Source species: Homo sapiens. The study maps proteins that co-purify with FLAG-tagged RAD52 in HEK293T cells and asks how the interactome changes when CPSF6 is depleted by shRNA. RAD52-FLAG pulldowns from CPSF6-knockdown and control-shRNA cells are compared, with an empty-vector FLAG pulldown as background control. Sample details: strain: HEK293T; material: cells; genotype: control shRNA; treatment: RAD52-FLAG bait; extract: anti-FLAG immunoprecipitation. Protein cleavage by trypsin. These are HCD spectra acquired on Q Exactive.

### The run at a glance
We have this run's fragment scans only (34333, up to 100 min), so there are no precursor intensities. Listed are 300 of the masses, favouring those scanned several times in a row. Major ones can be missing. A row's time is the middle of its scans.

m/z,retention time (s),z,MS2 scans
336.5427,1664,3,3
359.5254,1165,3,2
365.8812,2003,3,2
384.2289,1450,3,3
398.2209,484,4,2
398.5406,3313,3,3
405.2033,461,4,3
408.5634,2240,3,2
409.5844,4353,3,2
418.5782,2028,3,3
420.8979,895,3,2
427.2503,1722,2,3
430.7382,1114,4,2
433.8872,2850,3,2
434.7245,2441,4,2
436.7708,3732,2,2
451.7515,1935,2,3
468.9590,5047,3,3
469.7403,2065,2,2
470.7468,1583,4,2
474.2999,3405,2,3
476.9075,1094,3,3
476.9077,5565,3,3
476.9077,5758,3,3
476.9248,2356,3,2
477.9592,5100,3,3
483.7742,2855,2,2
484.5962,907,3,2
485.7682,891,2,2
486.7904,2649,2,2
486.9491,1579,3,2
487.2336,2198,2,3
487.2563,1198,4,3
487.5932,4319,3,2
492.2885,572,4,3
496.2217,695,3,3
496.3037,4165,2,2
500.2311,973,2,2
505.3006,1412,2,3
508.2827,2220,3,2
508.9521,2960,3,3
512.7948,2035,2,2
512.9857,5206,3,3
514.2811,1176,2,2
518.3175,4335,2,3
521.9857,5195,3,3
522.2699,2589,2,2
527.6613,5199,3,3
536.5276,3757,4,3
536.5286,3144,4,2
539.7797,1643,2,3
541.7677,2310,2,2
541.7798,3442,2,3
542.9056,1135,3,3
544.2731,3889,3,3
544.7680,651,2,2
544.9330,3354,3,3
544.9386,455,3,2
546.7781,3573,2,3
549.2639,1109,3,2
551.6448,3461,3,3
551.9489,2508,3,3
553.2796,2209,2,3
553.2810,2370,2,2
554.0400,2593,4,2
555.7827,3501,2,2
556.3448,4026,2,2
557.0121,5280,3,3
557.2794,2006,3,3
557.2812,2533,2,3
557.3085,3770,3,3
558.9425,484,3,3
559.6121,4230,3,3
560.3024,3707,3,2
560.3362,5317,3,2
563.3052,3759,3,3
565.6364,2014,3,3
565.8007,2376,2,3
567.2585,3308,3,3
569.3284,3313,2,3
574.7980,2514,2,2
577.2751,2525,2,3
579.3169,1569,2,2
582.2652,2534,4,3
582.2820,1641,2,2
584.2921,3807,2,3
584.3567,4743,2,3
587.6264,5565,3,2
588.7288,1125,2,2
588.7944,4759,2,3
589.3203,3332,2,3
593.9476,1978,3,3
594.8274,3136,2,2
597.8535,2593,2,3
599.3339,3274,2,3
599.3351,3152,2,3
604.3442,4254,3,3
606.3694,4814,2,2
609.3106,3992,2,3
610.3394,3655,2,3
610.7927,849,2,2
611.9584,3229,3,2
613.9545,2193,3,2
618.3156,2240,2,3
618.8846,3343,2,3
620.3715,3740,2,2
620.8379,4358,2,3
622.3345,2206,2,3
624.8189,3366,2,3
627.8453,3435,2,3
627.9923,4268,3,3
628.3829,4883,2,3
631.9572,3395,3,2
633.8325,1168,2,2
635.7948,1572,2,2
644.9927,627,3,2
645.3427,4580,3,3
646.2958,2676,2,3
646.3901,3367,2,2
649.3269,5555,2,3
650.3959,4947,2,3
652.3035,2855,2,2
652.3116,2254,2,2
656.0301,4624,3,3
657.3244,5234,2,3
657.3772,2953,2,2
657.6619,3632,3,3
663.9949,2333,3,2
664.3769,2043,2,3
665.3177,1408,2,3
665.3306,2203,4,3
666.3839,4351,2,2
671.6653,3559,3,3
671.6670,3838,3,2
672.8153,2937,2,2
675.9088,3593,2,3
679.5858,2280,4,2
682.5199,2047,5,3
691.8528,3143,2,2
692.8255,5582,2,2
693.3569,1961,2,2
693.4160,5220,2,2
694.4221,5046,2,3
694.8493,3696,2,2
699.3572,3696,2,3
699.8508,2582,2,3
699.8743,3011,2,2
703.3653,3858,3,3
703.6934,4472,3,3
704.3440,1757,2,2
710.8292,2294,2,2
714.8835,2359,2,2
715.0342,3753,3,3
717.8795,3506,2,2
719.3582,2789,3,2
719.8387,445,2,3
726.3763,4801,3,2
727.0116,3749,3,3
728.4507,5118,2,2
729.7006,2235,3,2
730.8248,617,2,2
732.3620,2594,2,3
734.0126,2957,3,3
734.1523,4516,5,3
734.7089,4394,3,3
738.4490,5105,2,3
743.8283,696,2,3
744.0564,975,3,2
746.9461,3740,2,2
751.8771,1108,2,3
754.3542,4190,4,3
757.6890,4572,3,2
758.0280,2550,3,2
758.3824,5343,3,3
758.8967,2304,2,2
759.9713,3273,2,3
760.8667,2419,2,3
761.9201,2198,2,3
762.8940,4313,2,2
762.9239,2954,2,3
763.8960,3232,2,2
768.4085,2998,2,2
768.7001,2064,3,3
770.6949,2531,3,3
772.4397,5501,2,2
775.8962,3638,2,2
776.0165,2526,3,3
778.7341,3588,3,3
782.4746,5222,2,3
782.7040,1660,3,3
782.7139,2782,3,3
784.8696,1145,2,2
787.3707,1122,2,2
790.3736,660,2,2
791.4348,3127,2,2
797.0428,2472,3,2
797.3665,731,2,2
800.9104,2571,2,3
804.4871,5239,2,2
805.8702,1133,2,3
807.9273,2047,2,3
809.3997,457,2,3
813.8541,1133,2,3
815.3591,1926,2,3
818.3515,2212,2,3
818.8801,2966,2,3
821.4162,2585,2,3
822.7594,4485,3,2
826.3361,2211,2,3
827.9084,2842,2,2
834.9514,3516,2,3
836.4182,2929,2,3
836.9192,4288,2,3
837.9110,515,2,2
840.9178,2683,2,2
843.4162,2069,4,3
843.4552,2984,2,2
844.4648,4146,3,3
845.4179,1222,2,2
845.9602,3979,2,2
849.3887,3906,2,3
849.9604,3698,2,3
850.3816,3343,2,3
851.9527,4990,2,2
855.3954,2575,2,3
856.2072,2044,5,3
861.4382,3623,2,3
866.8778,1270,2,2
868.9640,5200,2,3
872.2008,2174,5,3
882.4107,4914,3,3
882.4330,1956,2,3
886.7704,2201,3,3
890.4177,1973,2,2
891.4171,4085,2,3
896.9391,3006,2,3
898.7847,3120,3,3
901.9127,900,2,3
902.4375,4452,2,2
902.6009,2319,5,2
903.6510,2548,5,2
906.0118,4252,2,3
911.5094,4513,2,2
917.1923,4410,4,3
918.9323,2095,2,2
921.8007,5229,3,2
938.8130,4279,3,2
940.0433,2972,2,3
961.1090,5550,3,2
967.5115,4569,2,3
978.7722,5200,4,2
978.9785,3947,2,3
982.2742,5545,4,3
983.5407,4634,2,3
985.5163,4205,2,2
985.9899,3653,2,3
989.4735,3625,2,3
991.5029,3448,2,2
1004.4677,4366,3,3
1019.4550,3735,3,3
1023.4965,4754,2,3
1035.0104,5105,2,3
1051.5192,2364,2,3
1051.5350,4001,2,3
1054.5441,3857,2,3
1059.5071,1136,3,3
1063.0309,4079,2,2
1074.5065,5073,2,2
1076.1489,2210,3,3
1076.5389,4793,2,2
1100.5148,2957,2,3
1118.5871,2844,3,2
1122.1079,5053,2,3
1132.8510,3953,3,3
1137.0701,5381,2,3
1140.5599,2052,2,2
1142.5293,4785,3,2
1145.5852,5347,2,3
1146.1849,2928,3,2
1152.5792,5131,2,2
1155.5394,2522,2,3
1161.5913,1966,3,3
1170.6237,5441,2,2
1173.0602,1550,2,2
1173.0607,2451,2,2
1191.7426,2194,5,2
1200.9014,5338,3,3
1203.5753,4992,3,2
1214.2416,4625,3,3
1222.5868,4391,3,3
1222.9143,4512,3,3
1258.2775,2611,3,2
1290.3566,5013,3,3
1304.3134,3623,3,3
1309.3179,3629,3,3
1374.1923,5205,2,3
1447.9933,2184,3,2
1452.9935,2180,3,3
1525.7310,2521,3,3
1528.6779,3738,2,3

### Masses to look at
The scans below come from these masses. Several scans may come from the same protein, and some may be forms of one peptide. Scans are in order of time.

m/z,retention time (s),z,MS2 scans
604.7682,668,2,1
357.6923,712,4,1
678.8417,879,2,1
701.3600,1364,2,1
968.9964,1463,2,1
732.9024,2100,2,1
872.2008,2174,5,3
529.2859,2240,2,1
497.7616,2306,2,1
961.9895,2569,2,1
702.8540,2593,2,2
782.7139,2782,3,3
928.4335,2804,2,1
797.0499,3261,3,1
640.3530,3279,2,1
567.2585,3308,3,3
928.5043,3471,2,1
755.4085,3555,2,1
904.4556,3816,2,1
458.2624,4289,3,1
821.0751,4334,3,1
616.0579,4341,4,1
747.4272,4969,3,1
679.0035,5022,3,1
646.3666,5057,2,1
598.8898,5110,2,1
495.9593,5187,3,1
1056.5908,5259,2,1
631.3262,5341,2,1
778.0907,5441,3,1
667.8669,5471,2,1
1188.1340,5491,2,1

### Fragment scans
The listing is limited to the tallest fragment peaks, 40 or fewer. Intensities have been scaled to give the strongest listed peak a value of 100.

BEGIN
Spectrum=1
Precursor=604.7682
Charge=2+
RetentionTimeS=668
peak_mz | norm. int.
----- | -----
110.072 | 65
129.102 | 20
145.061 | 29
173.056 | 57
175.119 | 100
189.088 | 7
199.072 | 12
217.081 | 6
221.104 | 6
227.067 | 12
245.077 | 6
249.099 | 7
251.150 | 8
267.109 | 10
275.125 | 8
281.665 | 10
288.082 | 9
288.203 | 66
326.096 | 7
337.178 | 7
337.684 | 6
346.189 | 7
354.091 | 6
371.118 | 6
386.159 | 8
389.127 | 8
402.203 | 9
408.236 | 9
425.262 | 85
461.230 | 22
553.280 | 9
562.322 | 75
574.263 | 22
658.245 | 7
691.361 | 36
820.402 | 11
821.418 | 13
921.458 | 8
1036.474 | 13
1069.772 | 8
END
Matched peaks: 175.119: y(1), 425.262: y(3), 562.322: y(4), 288.203: y(2), 110.072: Imm-H, 173.056: b(1), 691.361: y(5), 145.061: a(1), 461.230: y(7)^2+, 1036.474: y(8), 199.072: internal-DT-H2O, 820.402: y(6), 267.109: internal-EH, 281.665: y(4)^2+, 408.236: y(3)-NH3, 288.082: b(2), 275.125: internal-HH, 921.458: y(7), 389.127: b(3), 251.150: internal-HL, 346.189: y(5)^2+, 249.099: internal-EH-H2O, 189.088: internal-DT-CO, 337.178: y(5)-H2O^2+, 217.081: internal-DT, 371.118: b(3)-H2O
Candidate peptides:
#1 [+43.0058]-EDTEEHHLR (good)
From: Heterogeneous nuclear ribonucleoprotein A1 (HNRNPA1, P09651) (or a close relative)

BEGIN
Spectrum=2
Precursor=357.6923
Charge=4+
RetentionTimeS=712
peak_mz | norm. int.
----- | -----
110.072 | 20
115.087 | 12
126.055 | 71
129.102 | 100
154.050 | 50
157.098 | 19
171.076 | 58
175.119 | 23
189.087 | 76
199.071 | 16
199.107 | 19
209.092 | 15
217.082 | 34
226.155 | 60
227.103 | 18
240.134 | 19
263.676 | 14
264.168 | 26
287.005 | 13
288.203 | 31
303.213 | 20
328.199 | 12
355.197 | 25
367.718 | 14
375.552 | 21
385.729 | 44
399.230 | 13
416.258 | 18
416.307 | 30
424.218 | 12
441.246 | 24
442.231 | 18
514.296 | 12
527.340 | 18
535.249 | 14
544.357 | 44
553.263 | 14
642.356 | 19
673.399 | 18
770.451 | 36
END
Matched peaks: 129.102: y(1)-H2O, 189.087: a(2), 385.729: y(6)^2+, 544.357: y(4), 770.451: y(6), 217.082: b(2), 264.168: y(4)-NH3^2+, 355.197: internal-PKE, 441.246: y(7)-H2O^2+, 375.552: y(9)^3+, 303.213: y(2), 442.231: internal-ESPK, 673.399: y(5), 199.071: b(2)-H2O, 328.199: y(5)-H2O^2+, 514.296: y(8)^2+
Candidate peptides:
#1 SESPKEPEQLRK (firm)
From: Heterogeneous nuclear ribonucleoprotein A1 (HNRNPA1, P09651) (or a close relative)

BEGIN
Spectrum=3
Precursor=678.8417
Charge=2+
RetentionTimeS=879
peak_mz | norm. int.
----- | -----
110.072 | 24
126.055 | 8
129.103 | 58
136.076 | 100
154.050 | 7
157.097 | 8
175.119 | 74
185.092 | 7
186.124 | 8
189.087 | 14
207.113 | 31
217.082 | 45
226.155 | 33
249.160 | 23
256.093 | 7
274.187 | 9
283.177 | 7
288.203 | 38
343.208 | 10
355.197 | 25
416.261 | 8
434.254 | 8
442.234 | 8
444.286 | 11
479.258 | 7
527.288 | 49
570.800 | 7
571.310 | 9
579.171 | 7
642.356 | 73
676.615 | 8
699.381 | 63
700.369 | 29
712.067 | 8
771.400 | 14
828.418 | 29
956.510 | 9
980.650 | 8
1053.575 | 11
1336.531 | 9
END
Matched peaks: 175.119: y(1), 642.356: y(5), 527.288: y(8)^2+, 217.082: b(2), 288.203: y(2), 771.400: y(6), 189.087: a(2), 1053.575: y(8), 956.510: y(7), 416.261: y(3), 570.800: y(9)^2+
Candidate peptides:
#1 SESPK[+57.0215]EPEQLR (tentative)
#2 SESPKE[+57.0215]PEQLR (speculative)
#3 SESPKEPE[+57.0215]QLR (speculative)
Localization is not certain.
From: Heterogeneous nuclear ribonucleoprotein A1 (HNRNPA1, P09651) (or a close relative), if the peptide is right

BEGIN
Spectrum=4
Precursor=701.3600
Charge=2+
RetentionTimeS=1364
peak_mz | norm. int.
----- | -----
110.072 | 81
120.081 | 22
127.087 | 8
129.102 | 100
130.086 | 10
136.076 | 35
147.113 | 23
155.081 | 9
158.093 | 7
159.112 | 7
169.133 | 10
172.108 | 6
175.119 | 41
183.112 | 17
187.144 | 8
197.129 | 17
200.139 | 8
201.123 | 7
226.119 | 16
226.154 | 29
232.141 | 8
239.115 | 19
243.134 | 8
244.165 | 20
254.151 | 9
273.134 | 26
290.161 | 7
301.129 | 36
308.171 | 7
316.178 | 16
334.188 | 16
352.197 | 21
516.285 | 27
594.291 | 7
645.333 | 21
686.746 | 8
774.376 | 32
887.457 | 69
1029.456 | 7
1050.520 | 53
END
Matched peaks: 110.072: Imm-H, 887.457: y(8), 1050.520: y(9), 175.119: y(1), 301.129: internal-HY, 136.076: Imm-Y, 774.376: y(7), 516.285: y(5), 273.134: internal-HY-CO, 352.197: b(3), 645.333: y(6), 239.115: internal-TH, 197.129: b(2)-H2O, 334.188: b(3)-H2O, 232.141: y(2), 243.134: internal-IE, 187.144: a(2), 158.093: y(1)-NH3, 594.291: y(10)^2+
Candidate peptides:
#1 LTHYIEEANVGR (firm)
From: DDB1- and CUL4-associated factor 10 (DCAF10, Q5QP82)

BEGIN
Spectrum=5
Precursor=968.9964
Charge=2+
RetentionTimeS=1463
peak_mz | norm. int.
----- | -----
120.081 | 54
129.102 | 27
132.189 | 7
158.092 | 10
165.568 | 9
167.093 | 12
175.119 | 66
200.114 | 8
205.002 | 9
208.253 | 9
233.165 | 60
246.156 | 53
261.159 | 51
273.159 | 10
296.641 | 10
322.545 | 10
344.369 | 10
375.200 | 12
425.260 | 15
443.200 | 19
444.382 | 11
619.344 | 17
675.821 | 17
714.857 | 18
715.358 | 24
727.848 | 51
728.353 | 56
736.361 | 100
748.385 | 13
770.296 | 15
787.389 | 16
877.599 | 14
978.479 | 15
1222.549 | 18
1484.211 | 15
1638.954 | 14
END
Matched peaks: 175.119: y(1), 233.165: a(2), 120.081: Imm-F, 261.159: b(2), 1222.549: y(9), 675.821: y(10)^2+, 619.344: y(4), 978.479: y(7), 425.260: y(3), 748.385: y(5), 158.092: y(1)-NH3
Candidate peptides:
#1 IFVGGIKEDTEEH[+57.0215]HLR (speculative)
#2 LFVGGIKEDTEEH[+57.0215]HLR (speculative)
The sequence fits with Ile and with Leu.
From: Heterogeneous nuclear ribonucleoprotein A1 (HNRNPA1, P09651) (or a close relative), if the peptide is right

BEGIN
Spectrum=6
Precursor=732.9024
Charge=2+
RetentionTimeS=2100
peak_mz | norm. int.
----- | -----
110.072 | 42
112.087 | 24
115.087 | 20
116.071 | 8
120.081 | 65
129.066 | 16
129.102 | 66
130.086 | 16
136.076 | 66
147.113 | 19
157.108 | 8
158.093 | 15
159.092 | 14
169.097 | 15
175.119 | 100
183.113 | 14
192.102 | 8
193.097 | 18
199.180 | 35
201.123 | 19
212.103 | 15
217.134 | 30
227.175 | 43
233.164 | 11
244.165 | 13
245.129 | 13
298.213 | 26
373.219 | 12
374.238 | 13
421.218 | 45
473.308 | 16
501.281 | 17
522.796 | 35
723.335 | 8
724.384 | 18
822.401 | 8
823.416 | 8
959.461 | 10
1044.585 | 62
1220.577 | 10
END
Matched peaks: 175.119: y(1), 136.076: Imm-Y, 120.081: Imm-F, 1044.585: y(9), 421.218: b(3), 522.796: y(9)^2+, 112.087: Imm-R-NH3, 201.123: internal-SL, 724.384: precursor-NH3^2+, 158.093: y(1)-NH3, 212.103: internal-PN, 183.113: internal-SL-H2O, 157.108: y(1)-H2O
Candidate peptides:
#1 YTRPPNTSLFIR (tentative)
From: Serine/arginine-rich splicing factor 12 (SRSF12, Q8WXF0), if the peptide is right

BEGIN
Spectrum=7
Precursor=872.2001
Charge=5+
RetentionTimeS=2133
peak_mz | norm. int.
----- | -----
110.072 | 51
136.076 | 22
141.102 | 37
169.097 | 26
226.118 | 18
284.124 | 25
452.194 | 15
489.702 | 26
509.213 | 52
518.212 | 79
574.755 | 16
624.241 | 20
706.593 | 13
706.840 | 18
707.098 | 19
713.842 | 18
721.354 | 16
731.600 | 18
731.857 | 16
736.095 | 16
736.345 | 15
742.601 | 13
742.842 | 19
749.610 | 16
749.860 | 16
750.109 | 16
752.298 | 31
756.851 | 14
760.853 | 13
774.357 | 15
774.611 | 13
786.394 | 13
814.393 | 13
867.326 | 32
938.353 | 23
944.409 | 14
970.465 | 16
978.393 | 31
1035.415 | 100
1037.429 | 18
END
Matched peaks: -
Candidate peptides: none found

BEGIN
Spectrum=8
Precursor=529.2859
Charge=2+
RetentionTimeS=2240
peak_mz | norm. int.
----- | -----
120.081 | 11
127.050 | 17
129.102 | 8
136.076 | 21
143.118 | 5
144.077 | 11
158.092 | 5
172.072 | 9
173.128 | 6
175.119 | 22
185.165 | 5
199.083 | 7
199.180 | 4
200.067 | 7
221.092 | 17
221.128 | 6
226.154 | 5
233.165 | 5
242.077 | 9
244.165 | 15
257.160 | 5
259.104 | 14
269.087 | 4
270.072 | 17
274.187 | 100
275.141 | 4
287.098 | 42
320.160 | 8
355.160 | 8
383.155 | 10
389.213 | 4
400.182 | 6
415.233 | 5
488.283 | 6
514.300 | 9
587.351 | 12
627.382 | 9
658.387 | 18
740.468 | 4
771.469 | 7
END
Matched peaks: 274.187: y(2), 287.098: b(2), 175.119: y(1), 658.387: y(6), 270.072: b(2)-NH3, 259.104: a(2), 587.351: y(5), 144.077: a(1), 383.155: b(3)-NH3, 172.072: b(1), 771.469: y(7), 488.283: y(4), 400.182: b(3), 257.160: y(2)-NH3, 158.092: y(1)-NH3, 269.087: b(2)-H2O, 389.213: y(3)
Candidate peptides:
#1 [+57.0215]-NDLAVVDVR (fair)
#2 ND[+57.0215]LAVVDVR (speculative)
Localization is not certain.
From: Nucleolin (NCL, P19338)

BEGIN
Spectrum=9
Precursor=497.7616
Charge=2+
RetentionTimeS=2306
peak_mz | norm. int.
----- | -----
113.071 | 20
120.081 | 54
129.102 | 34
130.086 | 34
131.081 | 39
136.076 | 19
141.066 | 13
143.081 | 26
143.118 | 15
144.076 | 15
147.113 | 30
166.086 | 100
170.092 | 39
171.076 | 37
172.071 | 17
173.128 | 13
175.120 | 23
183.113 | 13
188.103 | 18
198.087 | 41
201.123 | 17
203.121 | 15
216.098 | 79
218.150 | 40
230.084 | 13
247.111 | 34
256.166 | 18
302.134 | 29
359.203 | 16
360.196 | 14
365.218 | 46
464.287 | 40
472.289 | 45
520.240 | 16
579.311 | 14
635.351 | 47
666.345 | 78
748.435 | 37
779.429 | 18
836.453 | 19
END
Matched peaks: 216.098: b(2), 666.345: y(6), 120.081: Imm-F, 365.218: y(3), 198.087: b(2)-H2O, 464.287: y(4), 218.150: y(2), 131.081: a(1), 129.102: y(1)-H2O, 130.086: y(1)-NH3, 147.113: y(1), 302.134: internal-SDV, 836.453: y(8), 188.103: a(2), 779.429: y(7), 201.123: y(2)-NH3, 579.311: y(5)
Candidate peptides:
#1 [+57.0215]-TGISDVFAK (good)
From: Nucleolin (NCL, P19338)

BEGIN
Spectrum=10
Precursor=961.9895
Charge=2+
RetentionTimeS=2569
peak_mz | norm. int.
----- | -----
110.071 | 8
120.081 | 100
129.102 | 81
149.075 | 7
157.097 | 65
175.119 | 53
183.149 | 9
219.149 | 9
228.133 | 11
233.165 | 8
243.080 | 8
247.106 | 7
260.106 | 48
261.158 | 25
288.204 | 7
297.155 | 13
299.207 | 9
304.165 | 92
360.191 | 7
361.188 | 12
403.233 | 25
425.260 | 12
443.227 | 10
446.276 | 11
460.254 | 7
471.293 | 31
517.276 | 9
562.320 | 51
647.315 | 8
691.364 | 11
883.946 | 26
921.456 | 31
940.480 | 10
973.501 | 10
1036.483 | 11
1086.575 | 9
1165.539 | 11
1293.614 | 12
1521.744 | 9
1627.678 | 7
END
Matched peaks: 120.081: Imm-F, 304.165: b(2), 129.102: a(1), 157.097: b(1), 175.119: y(1), 562.320: y(4), 921.456: y(7), 883.946: y(15)^2+, 403.233: b(3), 425.260: y(3), 361.188: internal-FVGG, 1293.614: y(10), 1036.483: y(8), 228.133: internal-GGI, 691.364: y(5), 299.207: internal-GIK, 517.276: b(5), 110.071: Imm-H, 647.315: y(10)^2+, 288.204: y(2), 460.254: b(4)
Candidate peptides:
#1 [+43.0058]-IFVGGIKEDTEEHHLR (tentative)
#2 [+43.0058]-LFVGGIKEDTEEHHLR (tentative)
The sequence fits with Ile and with Leu.
From: Heterogeneous nuclear ribonucleoprotein A1 (HNRNPA1, P09651) (or a close relative)

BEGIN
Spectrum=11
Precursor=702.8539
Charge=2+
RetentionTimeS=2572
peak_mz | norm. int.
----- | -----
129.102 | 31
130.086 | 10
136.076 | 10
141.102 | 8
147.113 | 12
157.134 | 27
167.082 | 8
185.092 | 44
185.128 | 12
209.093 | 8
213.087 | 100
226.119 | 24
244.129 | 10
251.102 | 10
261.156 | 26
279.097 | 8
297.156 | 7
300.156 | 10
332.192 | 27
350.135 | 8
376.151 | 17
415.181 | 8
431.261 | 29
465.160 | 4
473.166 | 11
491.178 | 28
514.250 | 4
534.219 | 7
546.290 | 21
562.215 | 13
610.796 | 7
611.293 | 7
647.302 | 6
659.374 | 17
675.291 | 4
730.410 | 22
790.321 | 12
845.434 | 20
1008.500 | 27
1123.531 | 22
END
Matched peaks: 213.087: internal-PD, 185.092: internal-PD-CO, 129.102: y(1)-H2O, 431.261: y(4), 491.178: internal-PDYD, 1008.500: y(9), 332.192: y(3), 157.134: a(2), 261.156: y(2), 730.410: y(7), 1123.531: y(10), 546.290: y(5), 845.434: y(8), 659.374: y(6), 376.151: internal-PDY, 562.215: internal-PDYDA, 147.113: y(1), 185.128: b(2), 300.156: internal-DAL, 244.129: y(2)-NH3, 130.086: y(1)-NH3, 136.076: Imm-Y, 251.102: internal-DY-CO, 279.097: internal-DY, 415.181: internal-DALD, 350.135: internal-YDA, 611.293: y(11)^2+ M+1, 610.796: y(11)^2+, 647.302: a(6), 675.291: b(6), 465.160: internal-DYDA
Candidate peptides:
#1 LAPDYDALDVANK (firm)
From: Large ribosomal subunit protein uL23 (RPL23A, P62750)

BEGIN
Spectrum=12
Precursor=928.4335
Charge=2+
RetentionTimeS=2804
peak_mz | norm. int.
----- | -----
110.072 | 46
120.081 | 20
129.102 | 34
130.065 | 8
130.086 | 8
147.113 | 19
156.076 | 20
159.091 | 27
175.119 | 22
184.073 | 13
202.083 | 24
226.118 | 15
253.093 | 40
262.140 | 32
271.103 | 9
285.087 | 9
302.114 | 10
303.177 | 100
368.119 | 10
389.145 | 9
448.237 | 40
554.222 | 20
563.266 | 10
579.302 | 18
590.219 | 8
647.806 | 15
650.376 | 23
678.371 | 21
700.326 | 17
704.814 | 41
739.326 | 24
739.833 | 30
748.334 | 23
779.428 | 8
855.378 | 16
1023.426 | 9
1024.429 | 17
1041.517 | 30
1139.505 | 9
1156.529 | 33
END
Matched peaks: 110.072: Imm-H, 704.814: b(12)^2+, 448.237: y(4), 253.093: internal-DH, 129.102: y(1)-H2O, 1156.529: b(10), 262.140: y(2), 739.833: b(13)-H2O^2+ M+1, 1041.517: b(9), 739.326: b(13)-H2O^2+, 650.376: a(6), 748.334: b(13)^2+, 678.371: b(6), 120.081: Imm-F, 147.113: y(1), 579.302: b(5), 700.326: y(6), 855.378: b(15)^2+, 563.266: y(5), 368.119: internal-DDH, 1139.505: b(10)-NH3, 779.428: b(7), 130.086: y(1)-NH3
Candidate peptides:
#1 RGFAFVTFDDHDSVDK (firm)
From: Heterogeneous nuclear ribonucleoprotein A1 (HNRNPA1, P09651) (or a close relative)

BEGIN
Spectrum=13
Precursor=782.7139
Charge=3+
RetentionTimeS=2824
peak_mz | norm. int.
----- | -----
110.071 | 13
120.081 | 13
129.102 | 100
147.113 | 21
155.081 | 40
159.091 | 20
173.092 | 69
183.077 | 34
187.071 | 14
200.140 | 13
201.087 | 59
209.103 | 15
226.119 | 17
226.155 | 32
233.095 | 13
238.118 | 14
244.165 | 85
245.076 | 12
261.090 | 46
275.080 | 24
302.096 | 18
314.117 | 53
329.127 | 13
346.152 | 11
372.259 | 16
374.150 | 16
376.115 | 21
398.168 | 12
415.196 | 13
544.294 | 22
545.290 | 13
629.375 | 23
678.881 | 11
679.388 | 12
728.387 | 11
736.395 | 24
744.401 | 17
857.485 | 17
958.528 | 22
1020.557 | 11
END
Matched peaks: 129.102: y(1)-H2O, 244.165: y(2), 173.092: a(2), 201.087: b(2), 314.117: b(3)-H2O, 261.090: internal-ME, 183.077: b(2)-H2O, 226.155: y(2)-H2O, 736.395: y(13)^2+, 629.375: y(5), 958.528: y(8), 376.115: internal-MED, 147.113: y(1), 159.091: Imm-W, 302.096: internal-EDG, 857.485: y(7), 744.401: y(6), 372.259: y(3), 187.071: internal-GE, 233.095: internal-ME-CO, 415.196: internal-LDW, 200.140: internal-AK, 679.388: y(12)^2+ M+1, 245.076: internal-ED, 678.881: y(12)^2+
Candidate peptides:
#1 EAMEDGEIDGNKVTLDWAKPK (firm)
From: Nucleolin (NCL, P19338)

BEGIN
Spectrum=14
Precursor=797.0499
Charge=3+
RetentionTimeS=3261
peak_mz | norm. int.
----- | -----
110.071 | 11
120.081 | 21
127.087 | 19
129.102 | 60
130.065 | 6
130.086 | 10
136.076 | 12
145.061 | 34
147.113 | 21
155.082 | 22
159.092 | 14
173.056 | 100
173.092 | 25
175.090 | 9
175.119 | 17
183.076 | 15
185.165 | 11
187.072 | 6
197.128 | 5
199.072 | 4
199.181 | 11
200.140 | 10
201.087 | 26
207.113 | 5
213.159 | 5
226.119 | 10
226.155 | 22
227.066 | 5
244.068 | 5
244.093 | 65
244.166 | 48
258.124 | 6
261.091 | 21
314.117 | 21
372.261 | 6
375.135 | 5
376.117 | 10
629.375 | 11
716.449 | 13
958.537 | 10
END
Matched peaks: 173.056: b(1), 244.093: b(2), 129.102: y(1)-H2O, 244.166: y(2), 145.061: a(1), 226.155: y(2)-H2O, 261.091: internal-ME, 147.113: y(1), 159.092: Imm-W, 629.375: y(5), 958.537: y(8), 130.086: y(1)-NH3, 376.117: internal-MED, 200.140: internal-AK, 187.072: internal-GE, 372.261: y(3), 258.124: internal-WA, 375.135: b(3)
Candidate peptides:
#1 [+43.0058]-EAMEDGEIDGNKVTLDWAKPK (speculative)
From: Nucleolin (NCL, P19338), if the peptide is right

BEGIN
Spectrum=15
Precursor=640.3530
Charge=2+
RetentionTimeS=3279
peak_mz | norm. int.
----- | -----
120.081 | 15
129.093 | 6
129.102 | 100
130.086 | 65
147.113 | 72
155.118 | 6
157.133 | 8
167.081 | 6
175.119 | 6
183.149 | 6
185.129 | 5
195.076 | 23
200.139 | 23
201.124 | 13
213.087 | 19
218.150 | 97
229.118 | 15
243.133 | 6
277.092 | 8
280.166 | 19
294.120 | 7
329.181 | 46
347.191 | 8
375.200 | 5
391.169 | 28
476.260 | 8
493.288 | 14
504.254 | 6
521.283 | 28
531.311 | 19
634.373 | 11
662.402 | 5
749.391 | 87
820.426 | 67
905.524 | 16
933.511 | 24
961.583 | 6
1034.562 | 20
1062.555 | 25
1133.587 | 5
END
Matched peaks: 129.102: y(1)-H2O, 218.150: y(2), 147.113: y(1), 130.086: y(1)-NH3, 329.181: b(3), 1062.555: b(10), 933.511: b(9), 200.139: y(2)-H2O, 1034.562: a(10), 201.124: y(2)-NH3, 347.191: y(3), 476.260: y(9)^2+, 1133.587: b(11)
Candidate peptides:
#1 KEAPAPPK[+43.0058]AEAK (tentative)
From: Large ribosomal subunit protein uL23 (RPL23A, P62750), if the peptide is right

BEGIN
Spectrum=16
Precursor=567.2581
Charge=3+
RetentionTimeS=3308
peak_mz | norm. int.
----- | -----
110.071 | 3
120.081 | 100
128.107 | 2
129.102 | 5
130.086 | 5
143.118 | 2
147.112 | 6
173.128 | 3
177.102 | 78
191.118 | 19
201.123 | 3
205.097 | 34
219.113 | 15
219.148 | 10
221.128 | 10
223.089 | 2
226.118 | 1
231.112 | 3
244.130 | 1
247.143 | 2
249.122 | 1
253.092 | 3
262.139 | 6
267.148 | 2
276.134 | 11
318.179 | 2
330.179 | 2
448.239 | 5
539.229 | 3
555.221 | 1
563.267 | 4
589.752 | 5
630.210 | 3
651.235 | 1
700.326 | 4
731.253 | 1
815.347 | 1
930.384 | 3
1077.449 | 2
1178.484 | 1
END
Relative to scan 12, this peptide measures about 156.10 Da lighter. Shared peaks include that scan's y(1), y(2), y(4), y(5) and y(6).
Matched peaks: 120.081: Imm-F, 177.102: a(2), 205.097: b(2), 191.118: internal-FA-CO, 219.113: internal-FA, 276.134: b(3), 219.148: internal-FV-CO, 221.128: internal-TF-CO, 262.139: y(2), 147.112: y(1), 130.086: y(1)-NH3, 448.239: y(4), 589.752: y(10)^2+, 129.102: y(1)-H2O, 563.267: y(5), 700.326: y(6), 173.128: internal-VT-CO, 930.384: y(8), 231.112: internal-TF-H2O, 539.229: y(9)^2+, 201.123: internal-VT, 253.092: internal-DH, 110.071: Imm-H, 247.143: internal-FV, 1077.449: y(9), 318.179: internal-AFV, 249.122: internal-TF, 1178.484: y(10), 244.130: y(2)-H2O, 815.347: y(7)
Candidate peptides:
#1 GFAFVTFDDHDSVDK (firm)
From: Heterogeneous nuclear ribonucleoprotein A1 (HNRNPA1, P09651) (or a close relative)

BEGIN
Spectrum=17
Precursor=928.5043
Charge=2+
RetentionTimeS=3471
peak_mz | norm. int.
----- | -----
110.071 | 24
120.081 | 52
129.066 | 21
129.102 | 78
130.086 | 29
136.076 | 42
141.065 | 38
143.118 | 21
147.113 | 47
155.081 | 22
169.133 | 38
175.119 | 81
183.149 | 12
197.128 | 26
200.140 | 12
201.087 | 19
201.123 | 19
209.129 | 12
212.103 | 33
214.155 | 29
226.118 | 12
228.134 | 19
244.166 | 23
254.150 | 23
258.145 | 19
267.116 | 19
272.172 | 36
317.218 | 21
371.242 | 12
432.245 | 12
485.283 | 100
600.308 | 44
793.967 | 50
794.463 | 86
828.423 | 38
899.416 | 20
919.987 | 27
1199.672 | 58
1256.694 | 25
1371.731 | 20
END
Matched peaks: 485.283: y(4), 175.119: y(1), 120.081: Imm-F, 600.308: y(5), 214.155: a(2), 919.987: precursor-NH3^2+, 1256.694: b(11), 1371.731: b(12), 899.416: y(8), 371.242: y(3)
Candidate peptides:
#1 QIFSVILRPSDDNPVR (good)
From: DNA-directed RNA polymerase III subunit RPC1 (POLR3A, O14802)

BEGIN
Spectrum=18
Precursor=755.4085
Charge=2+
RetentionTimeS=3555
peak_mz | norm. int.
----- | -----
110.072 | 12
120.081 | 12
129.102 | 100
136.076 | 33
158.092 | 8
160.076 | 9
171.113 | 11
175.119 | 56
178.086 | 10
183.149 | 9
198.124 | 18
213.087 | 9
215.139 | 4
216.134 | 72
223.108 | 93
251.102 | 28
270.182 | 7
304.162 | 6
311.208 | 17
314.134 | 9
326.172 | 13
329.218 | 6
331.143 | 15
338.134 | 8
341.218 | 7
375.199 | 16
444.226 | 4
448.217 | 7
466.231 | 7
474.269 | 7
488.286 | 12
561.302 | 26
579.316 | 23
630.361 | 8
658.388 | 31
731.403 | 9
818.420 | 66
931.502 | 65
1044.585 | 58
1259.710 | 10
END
Matched peaks: 223.108: a(2), 216.134: internal-SK, 818.420: y(7), 931.502: y(8), 1044.585: y(9), 175.119: y(1), 136.076: Imm-Y, 658.388: y(6), 251.102: b(2), 561.302: b(5)-H2O, 579.316: b(5), 198.124: internal-SK-H2O, 311.208: internal-SKL-H2O, 375.199: y(3), 331.143: internal-LC[+57.0215]G, 488.286: y(4), 171.113: internal-GL, 1259.710: y(11), 338.134: b(3), 630.361: y(11)^2+, 158.092: y(1)-NH3, 448.217: b(4)-H2O, 466.231: b(4), 329.218: internal-SKL, 304.162: y(2), 444.226: internal-LLC[+57.0215]G
Candidate peptides:
#1 SYSKLLC[+57.0215]GLLAER (firm)
From: Macrophage migration inhibitory factor (MIF, P14174)

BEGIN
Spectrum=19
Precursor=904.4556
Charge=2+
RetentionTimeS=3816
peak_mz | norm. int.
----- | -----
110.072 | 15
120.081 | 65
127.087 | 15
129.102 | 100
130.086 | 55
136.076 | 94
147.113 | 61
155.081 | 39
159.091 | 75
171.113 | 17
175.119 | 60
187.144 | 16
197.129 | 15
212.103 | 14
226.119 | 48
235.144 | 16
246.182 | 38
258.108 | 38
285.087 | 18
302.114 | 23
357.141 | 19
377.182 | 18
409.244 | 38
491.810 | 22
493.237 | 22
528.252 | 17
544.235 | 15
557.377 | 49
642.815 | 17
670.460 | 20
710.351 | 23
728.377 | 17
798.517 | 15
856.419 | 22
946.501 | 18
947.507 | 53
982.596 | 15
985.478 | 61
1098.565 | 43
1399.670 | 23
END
Matched peaks: 129.102: y(1)-H2O, 136.076: Imm-Y, 159.091: Imm-W, 985.478: b(8), 147.113: y(1), 130.086: y(1)-NH3, 1098.565: b(9), 409.244: y(3), 246.182: y(2), 258.108: internal-EQ, 302.114: internal-WD, 710.351: y(5), 1399.670: b(11), 856.419: b(7), 493.237: b(8)^2+, 642.815: b(10)^2+, 528.252: b(4), 728.377: b(6)
Candidate peptides:
#1 RNEQSLQEIWDYVK (firm)
From: LINE-1 retrotransposable element ORF1 protein (L1RE1, Q9UN81)

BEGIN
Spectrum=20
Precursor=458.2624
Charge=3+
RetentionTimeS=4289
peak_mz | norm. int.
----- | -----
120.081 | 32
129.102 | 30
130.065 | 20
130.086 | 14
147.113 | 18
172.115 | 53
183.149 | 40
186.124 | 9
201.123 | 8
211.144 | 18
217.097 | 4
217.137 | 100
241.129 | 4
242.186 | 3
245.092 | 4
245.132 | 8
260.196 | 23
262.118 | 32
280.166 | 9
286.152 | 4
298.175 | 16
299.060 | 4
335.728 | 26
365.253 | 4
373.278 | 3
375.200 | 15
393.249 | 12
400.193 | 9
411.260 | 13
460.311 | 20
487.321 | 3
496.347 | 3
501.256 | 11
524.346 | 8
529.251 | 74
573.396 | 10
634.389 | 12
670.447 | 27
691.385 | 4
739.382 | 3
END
Matched peaks: 529.251: b(4), 120.081: Imm-F, 129.102: y(1)-H2O, 260.196: y(2), 147.113: y(1), 375.200: internal-IFN, 130.086: y(1)-NH3, 634.389: y(5), 501.256: a(4), 286.152: b(2), 242.186: y(2)-H2O, 487.321: y(4), 373.278: y(3), 739.382: b(6)
Candidate peptides:
#1 REWGPIFNILK (firm)
From: LINE-1 retrotransposable element ORF1 protein (L1RE1, Q9UN81)

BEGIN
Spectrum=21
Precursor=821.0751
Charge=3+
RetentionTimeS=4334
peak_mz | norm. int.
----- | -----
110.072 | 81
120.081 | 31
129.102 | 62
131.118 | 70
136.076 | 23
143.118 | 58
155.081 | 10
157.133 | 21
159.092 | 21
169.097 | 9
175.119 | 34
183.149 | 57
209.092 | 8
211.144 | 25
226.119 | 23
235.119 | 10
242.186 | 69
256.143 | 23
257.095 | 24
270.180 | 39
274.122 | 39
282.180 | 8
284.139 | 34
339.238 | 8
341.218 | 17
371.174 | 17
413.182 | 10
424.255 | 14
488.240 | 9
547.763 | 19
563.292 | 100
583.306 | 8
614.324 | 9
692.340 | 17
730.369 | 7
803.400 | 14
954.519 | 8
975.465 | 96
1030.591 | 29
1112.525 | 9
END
Matched peaks: 563.292: y(5), 975.465: y(8), 110.072: Imm-H, 242.186: internal-LK, 183.149: internal-PL-CO, 274.122: b(2), 284.139: internal-PW, 175.119: y(1), 120.081: Imm-F, 211.144: internal-PL, 256.143: internal-PW-CO, 159.092: Imm-W, 547.763: y(9)-H2O^2+, 371.174: b(3), 692.340: y(6), 803.400: y(13)^2+, 235.119: internal-HP, 155.081: internal-PG, 413.182: internal-EPW, 488.240: y(8)^2+, 1112.525: y(9), 339.238: internal-PLK, 583.306: internal-PLKDE
Candidate peptides:
#1 LC[+57.0215]PLKDEPWPIHPWEPGSFR (good)
From: Large ribosomal subunit protein uL3m (MRPL3, P09001)

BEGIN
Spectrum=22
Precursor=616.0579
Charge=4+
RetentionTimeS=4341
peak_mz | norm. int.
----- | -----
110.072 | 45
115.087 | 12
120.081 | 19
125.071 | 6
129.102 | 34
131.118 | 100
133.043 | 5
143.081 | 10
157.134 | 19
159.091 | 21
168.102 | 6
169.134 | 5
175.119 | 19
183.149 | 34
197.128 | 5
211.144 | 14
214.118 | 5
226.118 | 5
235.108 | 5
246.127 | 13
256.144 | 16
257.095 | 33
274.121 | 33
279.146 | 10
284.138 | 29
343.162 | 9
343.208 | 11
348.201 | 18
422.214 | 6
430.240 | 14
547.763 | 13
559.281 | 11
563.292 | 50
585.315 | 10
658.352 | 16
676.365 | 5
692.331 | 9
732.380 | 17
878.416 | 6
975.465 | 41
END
Same neutral mass as scan 21, at another charge and at about the same time. Recurring here: that scan's b(2), y(1), y(5), y(6) and y(8).
Matched peaks: 563.292: y(5), 110.072: Imm-H, 975.465: y(8), 274.121: b(2), 159.091: Imm-W, 175.119: y(1), 120.081: Imm-F, 348.201: internal-PIH, 246.127: a(2), 547.763: y(9)-H2O^2+, 692.331: y(6), 878.416: y(7), 133.043: Imm-C(cam)
Candidate peptides:
#1 LC[+57.0215]PLKDEPWPIHPWEPGSFR (good)
From: Large ribosomal subunit protein uL3m (MRPL3, P09001)

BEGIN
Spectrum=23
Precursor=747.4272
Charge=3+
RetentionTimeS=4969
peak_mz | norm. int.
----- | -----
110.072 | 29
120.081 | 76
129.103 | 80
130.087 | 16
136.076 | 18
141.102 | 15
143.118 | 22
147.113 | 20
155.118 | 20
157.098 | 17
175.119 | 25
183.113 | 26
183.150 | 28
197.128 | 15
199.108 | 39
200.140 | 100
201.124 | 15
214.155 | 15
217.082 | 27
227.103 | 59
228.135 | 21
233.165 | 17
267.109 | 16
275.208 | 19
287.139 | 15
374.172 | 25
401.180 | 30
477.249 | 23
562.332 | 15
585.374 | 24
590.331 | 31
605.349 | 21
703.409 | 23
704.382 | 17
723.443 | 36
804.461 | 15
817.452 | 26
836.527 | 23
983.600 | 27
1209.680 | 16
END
Matched peaks: 200.140: a(2), 129.103: y(1)-H2O, 120.081: Imm-F, 227.103: internal-PE, 199.108: internal-TP, 723.443: y(6), 590.331: internal-PLHEL, 110.072: Imm-H, 983.600: y(8), 183.113: internal-IS-H2O, 817.452: b(7), 374.172: internal-PEF, 836.527: y(7), 477.249: internal-PLHE, 703.409: y(12)-H2O^2+, 605.349: y(10)^2+, 228.135: b(2), 147.113: y(1), 275.208: y(2), 704.382: b(6), 1209.680: y(10), 130.087: y(1)-NH3, 267.109: internal-HE, 201.124: internal-IS
Candidate peptides:
#1 NLPLHELITPEFISTFIKK (firm)
From: Ribonuclease P protein subunit p40 (RPP40, O75818)

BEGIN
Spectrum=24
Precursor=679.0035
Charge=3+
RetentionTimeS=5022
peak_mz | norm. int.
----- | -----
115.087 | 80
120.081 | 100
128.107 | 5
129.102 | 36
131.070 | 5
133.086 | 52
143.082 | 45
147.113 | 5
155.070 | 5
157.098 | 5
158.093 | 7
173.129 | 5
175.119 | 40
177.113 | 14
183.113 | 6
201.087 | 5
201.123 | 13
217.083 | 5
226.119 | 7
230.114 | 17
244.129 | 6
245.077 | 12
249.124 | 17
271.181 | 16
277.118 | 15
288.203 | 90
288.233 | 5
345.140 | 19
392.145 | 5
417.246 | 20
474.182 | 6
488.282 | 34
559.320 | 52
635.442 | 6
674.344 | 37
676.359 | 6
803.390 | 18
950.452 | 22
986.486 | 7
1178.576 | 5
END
Matched peaks: 120.081: Imm-F, 288.203: y(2), 115.087: a(1), 559.320: y(5), 143.082: b(1), 175.119: y(1), 674.344: y(6), 488.282: y(4), 950.452: y(8), 417.246: y(3), 345.140: internal-TQD, 803.390: y(7), 230.114: internal-TQ, 249.124: internal-FE-CO, 277.118: internal-FE, 245.077: internal-DE, 986.486: b(8), 226.119: b(2)-H2O, 158.093: y(1)-NH3, 244.129: b(2), 474.182: internal-TQDE, 201.087: internal-AE, 392.145: internal-FED, 1178.576: y(10), 217.083: internal-DE-CO
Candidate peptides:
#1 [+43.0058]-VTQDELKEVFEDAAEIR (good)
From: Nucleolin (NCL, P19338)

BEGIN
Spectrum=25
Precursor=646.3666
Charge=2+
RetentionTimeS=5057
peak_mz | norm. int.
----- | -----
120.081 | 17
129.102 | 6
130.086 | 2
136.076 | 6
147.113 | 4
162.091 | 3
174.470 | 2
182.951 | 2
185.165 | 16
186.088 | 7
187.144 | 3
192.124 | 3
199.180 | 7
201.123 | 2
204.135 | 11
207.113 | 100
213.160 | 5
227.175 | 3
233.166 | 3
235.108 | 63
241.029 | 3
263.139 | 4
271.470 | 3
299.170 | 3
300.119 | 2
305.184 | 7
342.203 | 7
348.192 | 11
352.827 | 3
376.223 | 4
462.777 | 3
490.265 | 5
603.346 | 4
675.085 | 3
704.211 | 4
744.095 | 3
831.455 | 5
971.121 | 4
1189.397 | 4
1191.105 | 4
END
Matched peaks: 207.113: a(2), 235.108: b(2), 120.081: Imm-F, 204.135: y(2), 348.192: b(3), 305.184: y(3), 342.203: internal-LLD, 186.088: internal-NA, 199.180: internal-LL-CO, 129.102: y(1)-H2O, 831.455: y(8), 490.265: y(5), 147.113: y(1), 603.346: y(6), 376.223: y(4), 299.170: internal-LNA, 227.175: internal-LL, 130.086: y(1)-NH3
Candidate peptides:
#1 SFLLDLLNATGK (firm)
From: ATP-dependent RNA helicase DDX3X (DDX3X, O00571)

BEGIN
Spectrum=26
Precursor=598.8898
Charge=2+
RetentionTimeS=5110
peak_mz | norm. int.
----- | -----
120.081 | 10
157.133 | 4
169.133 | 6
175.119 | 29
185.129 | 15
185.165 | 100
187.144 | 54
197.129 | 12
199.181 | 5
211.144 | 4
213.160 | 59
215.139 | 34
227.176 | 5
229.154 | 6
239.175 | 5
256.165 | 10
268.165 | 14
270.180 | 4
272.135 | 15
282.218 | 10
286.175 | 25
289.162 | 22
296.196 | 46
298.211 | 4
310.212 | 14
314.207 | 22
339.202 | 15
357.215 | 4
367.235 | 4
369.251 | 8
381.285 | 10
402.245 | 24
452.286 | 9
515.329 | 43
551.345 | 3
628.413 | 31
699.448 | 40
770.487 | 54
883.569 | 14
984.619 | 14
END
Matched peaks: 185.165: a(2), 213.160: b(2), 770.487: y(7), 187.144: internal-LT-CO, 296.196: b(3)-H2O, 515.329: y(4), 699.448: y(6), 215.139: internal-LT, 628.413: y(5), 175.119: y(1), 286.175: internal-TLA, 402.245: y(3), 289.162: y(2), 314.207: b(3), 185.129: internal-LA, 272.135: y(2)-NH3, 984.619: y(9), 883.569: y(8), 268.165: internal-TLA-H2O, 197.129: internal-LT-H2O, 256.165: internal-LAA, 369.251: internal-LAAL, 227.176: internal-LL, 199.181: internal-LL-CO, 298.211: internal-ALL, 357.215: internal-TLAA, 157.133: internal-LA-CO
Candidate peptides:
#1 VLTLAALLLNR (firm)
From: Protein fem-1 homolog B (FEM1B, Q9UK73)

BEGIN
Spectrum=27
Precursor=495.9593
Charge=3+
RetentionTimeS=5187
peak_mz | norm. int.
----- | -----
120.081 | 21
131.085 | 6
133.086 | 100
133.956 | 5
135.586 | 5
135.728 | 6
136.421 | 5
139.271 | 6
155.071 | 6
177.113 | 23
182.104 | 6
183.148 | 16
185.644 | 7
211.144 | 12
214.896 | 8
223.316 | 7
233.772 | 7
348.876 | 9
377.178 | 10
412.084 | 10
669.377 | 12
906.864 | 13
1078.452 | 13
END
Matched peaks: -
Candidate peptides: not identified

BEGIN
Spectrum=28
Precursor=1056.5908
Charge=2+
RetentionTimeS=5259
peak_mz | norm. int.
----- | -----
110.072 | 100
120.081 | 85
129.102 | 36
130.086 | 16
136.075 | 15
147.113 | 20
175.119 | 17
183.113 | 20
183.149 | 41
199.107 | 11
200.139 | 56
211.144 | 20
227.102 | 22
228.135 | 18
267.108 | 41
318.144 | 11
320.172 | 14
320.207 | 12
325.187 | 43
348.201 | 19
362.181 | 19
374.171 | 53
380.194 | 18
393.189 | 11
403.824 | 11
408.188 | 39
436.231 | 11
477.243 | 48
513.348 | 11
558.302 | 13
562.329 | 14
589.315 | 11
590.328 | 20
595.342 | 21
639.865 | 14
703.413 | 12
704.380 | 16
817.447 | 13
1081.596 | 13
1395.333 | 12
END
Compared with scan 23, this peptide measures about 128.09 Da lighter. The peaks in common include that scan's b(2), b(6), b(7) and y(1). Shifted by that mass: scan 23's y(6) to 595.342 (y(5) here), y(10) to 1081.596 (y(9) here).
Matched peaks: 110.072: Imm-H, 120.081: Imm-F, 200.139: a(2), 374.171: internal-PEF, 477.243: internal-PLHE, 325.187: b(3), 267.108: internal-HE, 183.149: internal-LP-CO, 129.102: y(1)-H2O, 227.102: internal-PE, 595.342: y(5), 147.113: y(1), 211.144: internal-LP, 590.328: internal-PLHEL, 362.181: internal-LHE-H2O, 348.201: internal-PLH, 228.135: b(2), 380.194: internal-LHE, 704.380: b(6), 130.086: y(1)-NH3, 639.865: y(11)-NH3^2+, 558.302: b(5)-NH3, 817.447: b(7), 1081.596: y(9), 703.413: internal-PLHELI, 199.107: internal-TP
Candidate peptides:
#1 NLPLHELITPEFISTFIK (good)
From: Ribonuclease P protein subunit p40 (RPP40, O75818)

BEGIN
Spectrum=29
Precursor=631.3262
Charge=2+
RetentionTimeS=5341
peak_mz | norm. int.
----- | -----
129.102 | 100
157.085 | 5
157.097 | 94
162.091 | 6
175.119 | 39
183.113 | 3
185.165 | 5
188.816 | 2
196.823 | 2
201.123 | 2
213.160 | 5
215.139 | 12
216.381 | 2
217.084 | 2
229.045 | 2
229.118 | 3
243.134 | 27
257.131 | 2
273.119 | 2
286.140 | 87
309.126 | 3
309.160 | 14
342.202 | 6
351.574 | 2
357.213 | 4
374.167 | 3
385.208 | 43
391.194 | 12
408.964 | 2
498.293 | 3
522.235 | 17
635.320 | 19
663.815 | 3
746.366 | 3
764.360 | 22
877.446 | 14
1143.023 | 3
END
Matched peaks: 129.102: a(1), 157.097: b(1), 286.140: b(2), 385.208: b(3), 175.119: y(1), 243.134: internal-IE, 764.360: y(6), 635.320: y(5), 522.235: y(4), 309.160: y(5)-H2O^2+, 877.446: y(7), 215.139: internal-IE-CO, 391.194: y(3), 342.202: internal-EVI, 213.160: internal-VI, 185.165: internal-VI-CO, 357.213: a(3), 229.118: internal-EV, 498.293: b(4), 374.167: y(3)-NH3, 273.119: y(2)-NH3, 201.123: internal-EV-CO, 217.084: internal-TD
Candidate peptides:
#1 [+43.0058]-IEVIEIMTDR (good)
From: Heterogeneous nuclear ribonucleoprotein A1 (HNRNPA1, P09651) (or a close relative)

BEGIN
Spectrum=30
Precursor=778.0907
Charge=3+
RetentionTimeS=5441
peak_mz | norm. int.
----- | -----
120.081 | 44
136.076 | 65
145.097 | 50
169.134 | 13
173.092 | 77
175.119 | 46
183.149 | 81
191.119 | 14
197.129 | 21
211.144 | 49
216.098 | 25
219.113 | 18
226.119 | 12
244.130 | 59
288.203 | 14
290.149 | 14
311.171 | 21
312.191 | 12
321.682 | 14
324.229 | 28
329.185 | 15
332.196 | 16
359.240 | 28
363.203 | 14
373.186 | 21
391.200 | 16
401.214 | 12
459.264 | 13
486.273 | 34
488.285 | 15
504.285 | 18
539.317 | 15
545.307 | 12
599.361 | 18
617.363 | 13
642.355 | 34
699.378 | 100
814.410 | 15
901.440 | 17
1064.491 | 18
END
Matched peaks: 699.378: y(7), 183.149: internal-LP-CO, 173.092: b(2), 136.076: Imm-Y, 244.130: b(3), 145.097: a(2), 211.144: internal-LP, 175.119: y(1), 120.081: Imm-F, 642.355: y(6), 486.273: b(5)-H2O, 324.229: internal-LLP, 359.240: y(3), 216.098: internal-SQ, 311.171: internal-LSQ-H2O, 373.186: b(4)-H2O, 1064.491: y(10), 599.361: b(6)-H2O, 219.113: internal-AF, 504.285: b(5), 901.440: y(9), 391.200: b(4), 332.196: internal-AFL, 539.317: internal-PILSQ, 814.410: y(8), 488.285: y(4), 329.185: internal-LSQ, 321.682: y(6)^2+, 363.203: a(4), 290.149: internal-AAF, 191.119: internal-AF-CO, 288.203: y(2), 617.363: b(6), 226.119: b(3)-H2O, 545.307: y(5)
Candidate peptides:
#1 TAAFLLPILSQIYSDGPGEALR (firm)
From: ATP-dependent RNA helicase DDX3X (DDX3X, O00571)

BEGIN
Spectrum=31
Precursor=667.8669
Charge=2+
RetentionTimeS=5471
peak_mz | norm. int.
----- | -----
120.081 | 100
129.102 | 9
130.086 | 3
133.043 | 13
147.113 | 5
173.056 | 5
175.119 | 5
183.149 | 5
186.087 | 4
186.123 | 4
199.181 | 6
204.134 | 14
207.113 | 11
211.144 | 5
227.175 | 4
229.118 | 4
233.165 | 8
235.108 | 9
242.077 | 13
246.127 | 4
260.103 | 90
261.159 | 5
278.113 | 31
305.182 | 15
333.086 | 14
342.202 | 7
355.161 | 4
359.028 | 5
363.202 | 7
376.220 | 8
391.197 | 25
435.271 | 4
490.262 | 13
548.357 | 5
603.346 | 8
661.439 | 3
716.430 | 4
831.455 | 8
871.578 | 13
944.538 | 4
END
Against scan 25, the neutral mass is about 43.00 Da heavier. The peaks in common include scan 25's y(1), y(2), y(3), y(4), y(5), y(6) and y(8). Shifted by that mass: scan 25's b(2) to 278.113, b(3) to 391.197.
Matched peaks: 120.081: Imm-F, 260.103: b(2)-H2O, 278.113: b(2), 391.197: b(3), 305.182: y(3), 204.134: y(2), 490.262: y(5), 129.102: y(1)-H2O, 603.346: y(6), 233.165: internal-FL-CO, 376.220: y(4), 831.455: y(8), 342.202: internal-LLD, 363.202: a(3), 199.181: internal-LL-CO, 147.113: y(1), 261.159: internal-FL, 944.538: y(9), 716.430: y(7), 229.118: internal-LD, 186.123: y(2)-H2O, 227.175: internal-LL, 186.087: internal-NA, 130.086: y(1)-NH3
Candidate peptides:
#1 [+43.0058]-SFLLDLLNATGK (good)
From: ATP-dependent RNA helicase DDX3X (DDX3X, O00571)

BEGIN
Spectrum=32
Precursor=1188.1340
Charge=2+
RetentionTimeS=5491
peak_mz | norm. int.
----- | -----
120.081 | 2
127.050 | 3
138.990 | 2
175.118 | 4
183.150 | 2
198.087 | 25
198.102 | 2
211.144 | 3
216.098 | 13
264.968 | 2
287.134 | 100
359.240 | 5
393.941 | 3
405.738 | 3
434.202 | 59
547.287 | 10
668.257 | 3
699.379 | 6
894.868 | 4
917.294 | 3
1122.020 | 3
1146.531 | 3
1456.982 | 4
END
Matched peaks: 287.134: b(3), 434.202: b(4), 198.087: b(2)-H2O, 216.098: b(2), 547.287: b(5), 699.379: y(7), 359.240: y(3), 175.118: y(1), 211.144: internal-LP, 183.150: internal-LP-CO, 120.081: Imm-F
Candidate peptides:
#1 [+43.0058]-TAAFLLPILSQIYSDGPGEALR (tentative)
From: ATP-dependent RNA helicase DDX3X (DDX3X, O00571), if the peptide is right

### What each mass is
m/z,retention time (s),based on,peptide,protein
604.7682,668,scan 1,[+43.0058]-EDTEEHHLR,HNRNPA1 (or a close relative)
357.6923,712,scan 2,SESPKEPEQLRK,HNRNPA1 (or a close relative)
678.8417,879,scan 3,SESPK[+57.0215]EPEQLR (only a guess),"HNRNPA1 (or a close relative), if the peptide is right"
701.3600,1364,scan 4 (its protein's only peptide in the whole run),LTHYIEEANVGR,DCAF10 (rests on one peptide)
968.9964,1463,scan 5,IFVGGIKEDTEEH[+57.0215]HLR (only a guess),"HNRNPA1 (or a close relative), if the peptide is right"
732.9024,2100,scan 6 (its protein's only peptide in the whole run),YTRPPNTSLFIR (uncertain),"SRSF12, if the peptide is right (rests on one peptide)"
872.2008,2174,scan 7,not assigned,-
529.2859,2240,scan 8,[+57.0215]-NDLAVVDVR (site uncertain),NCL
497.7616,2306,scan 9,[+57.0215]-TGISDVFAK,NCL
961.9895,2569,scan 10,[+43.0058]-IFVGGIKEDTEEHHLR (I or L uncertain),HNRNPA1 (or a close relative)
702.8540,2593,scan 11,LAPDYDALDVANK,RPL23A
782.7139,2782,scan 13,EAMEDGEIDGNKVTLDWAKPK,NCL
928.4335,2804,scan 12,RGFAFVTFDDHDSVDK,HNRNPA1 (or a close relative)
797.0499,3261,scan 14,[+43.0058]-EAMEDGEIDGNKVTLDWAKPK (only a guess),"NCL, if the peptide is right"
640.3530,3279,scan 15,KEAPAPPK[+43.0058]AEAK (only a guess),"RPL23A, if the peptide is right"
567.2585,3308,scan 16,GFAFVTFDDHDSVDK,HNRNPA1 (or a close relative)
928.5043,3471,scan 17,QIFSVILRPSDDNPVR,POLR3A
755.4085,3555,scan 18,SYSKLLC[+57.0215]GLLAER,MIF
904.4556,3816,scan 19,RNEQSLQEIWDYVK,L1RE1
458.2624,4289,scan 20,REWGPIFNILK,L1RE1
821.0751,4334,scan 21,LC[+57.0215]PLKDEPWPIHPWEPGSFR,MRPL3
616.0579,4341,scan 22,LC[+57.0215]PLKDEPWPIHPWEPGSFR,MRPL3
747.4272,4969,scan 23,NLPLHELITPEFISTFIKK,RPP40
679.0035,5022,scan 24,[+43.0058]-VTQDELKEVFEDAAEIR,NCL
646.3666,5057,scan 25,SFLLDLLNATGK,DDX3X
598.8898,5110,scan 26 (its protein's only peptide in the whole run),VLTLAALLLNR,FEM1B (rests on one peptide)
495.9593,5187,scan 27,not assigned,-
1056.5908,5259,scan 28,NLPLHELITPEFISTFIK,RPP40
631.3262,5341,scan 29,[+43.0058]-IEVIEIMTDR,HNRNPA1 (or a close relative)
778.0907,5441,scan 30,TAAFLLPILSQIYSDGPGEALR,DDX3X
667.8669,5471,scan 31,[+43.0058]-SFLLDLLNATGK,DDX3X
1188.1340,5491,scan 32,[+43.0058]-TAAFLLPILSQIYSDGPGEALR (only a guess),"DDX3X, if the peptide is right"

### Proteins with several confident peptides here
- Scans 1, 2, 10, 12, 16 and 29: 6 peptides of Heterogeneous nuclear ribonucleoprotein A1 (HNRNPA1, P09651). These scans cover residues 4-15, 107-122, 131-140 and 146-161 of its 372 residues. Each could also come from a close relative. Scans 3 and 5 may belong here too.
- Scans 8, 9, 13 and 24: 4 peptides of Nucleolin (NCL, P19338). These scans cover residues 325-342, 404-420 and 628-648 of its 710 residues. Scan 14 may belong here too.
- Scans 19 and 20: 2 peptides of LINE-1 retrotransposable element ORF1 protein (L1RE1, Q9UN81). These scans cover residues 141-154 and 262-272 of its 338 residues.
- Scans 23 and 28: 2 peptides of Ribonuclease P protein subunit p40 (RPP40, O75818). These scans cover residues 71-89 of its 363 residues.
- Scans 25, 30 and 31: 2 peptides of ATP-dependent RNA helicase DDX3X (DDX3X, O00571). These scans cover residues 231-252 and 429-440 of its 662 residues. Scan 32 may belong here too.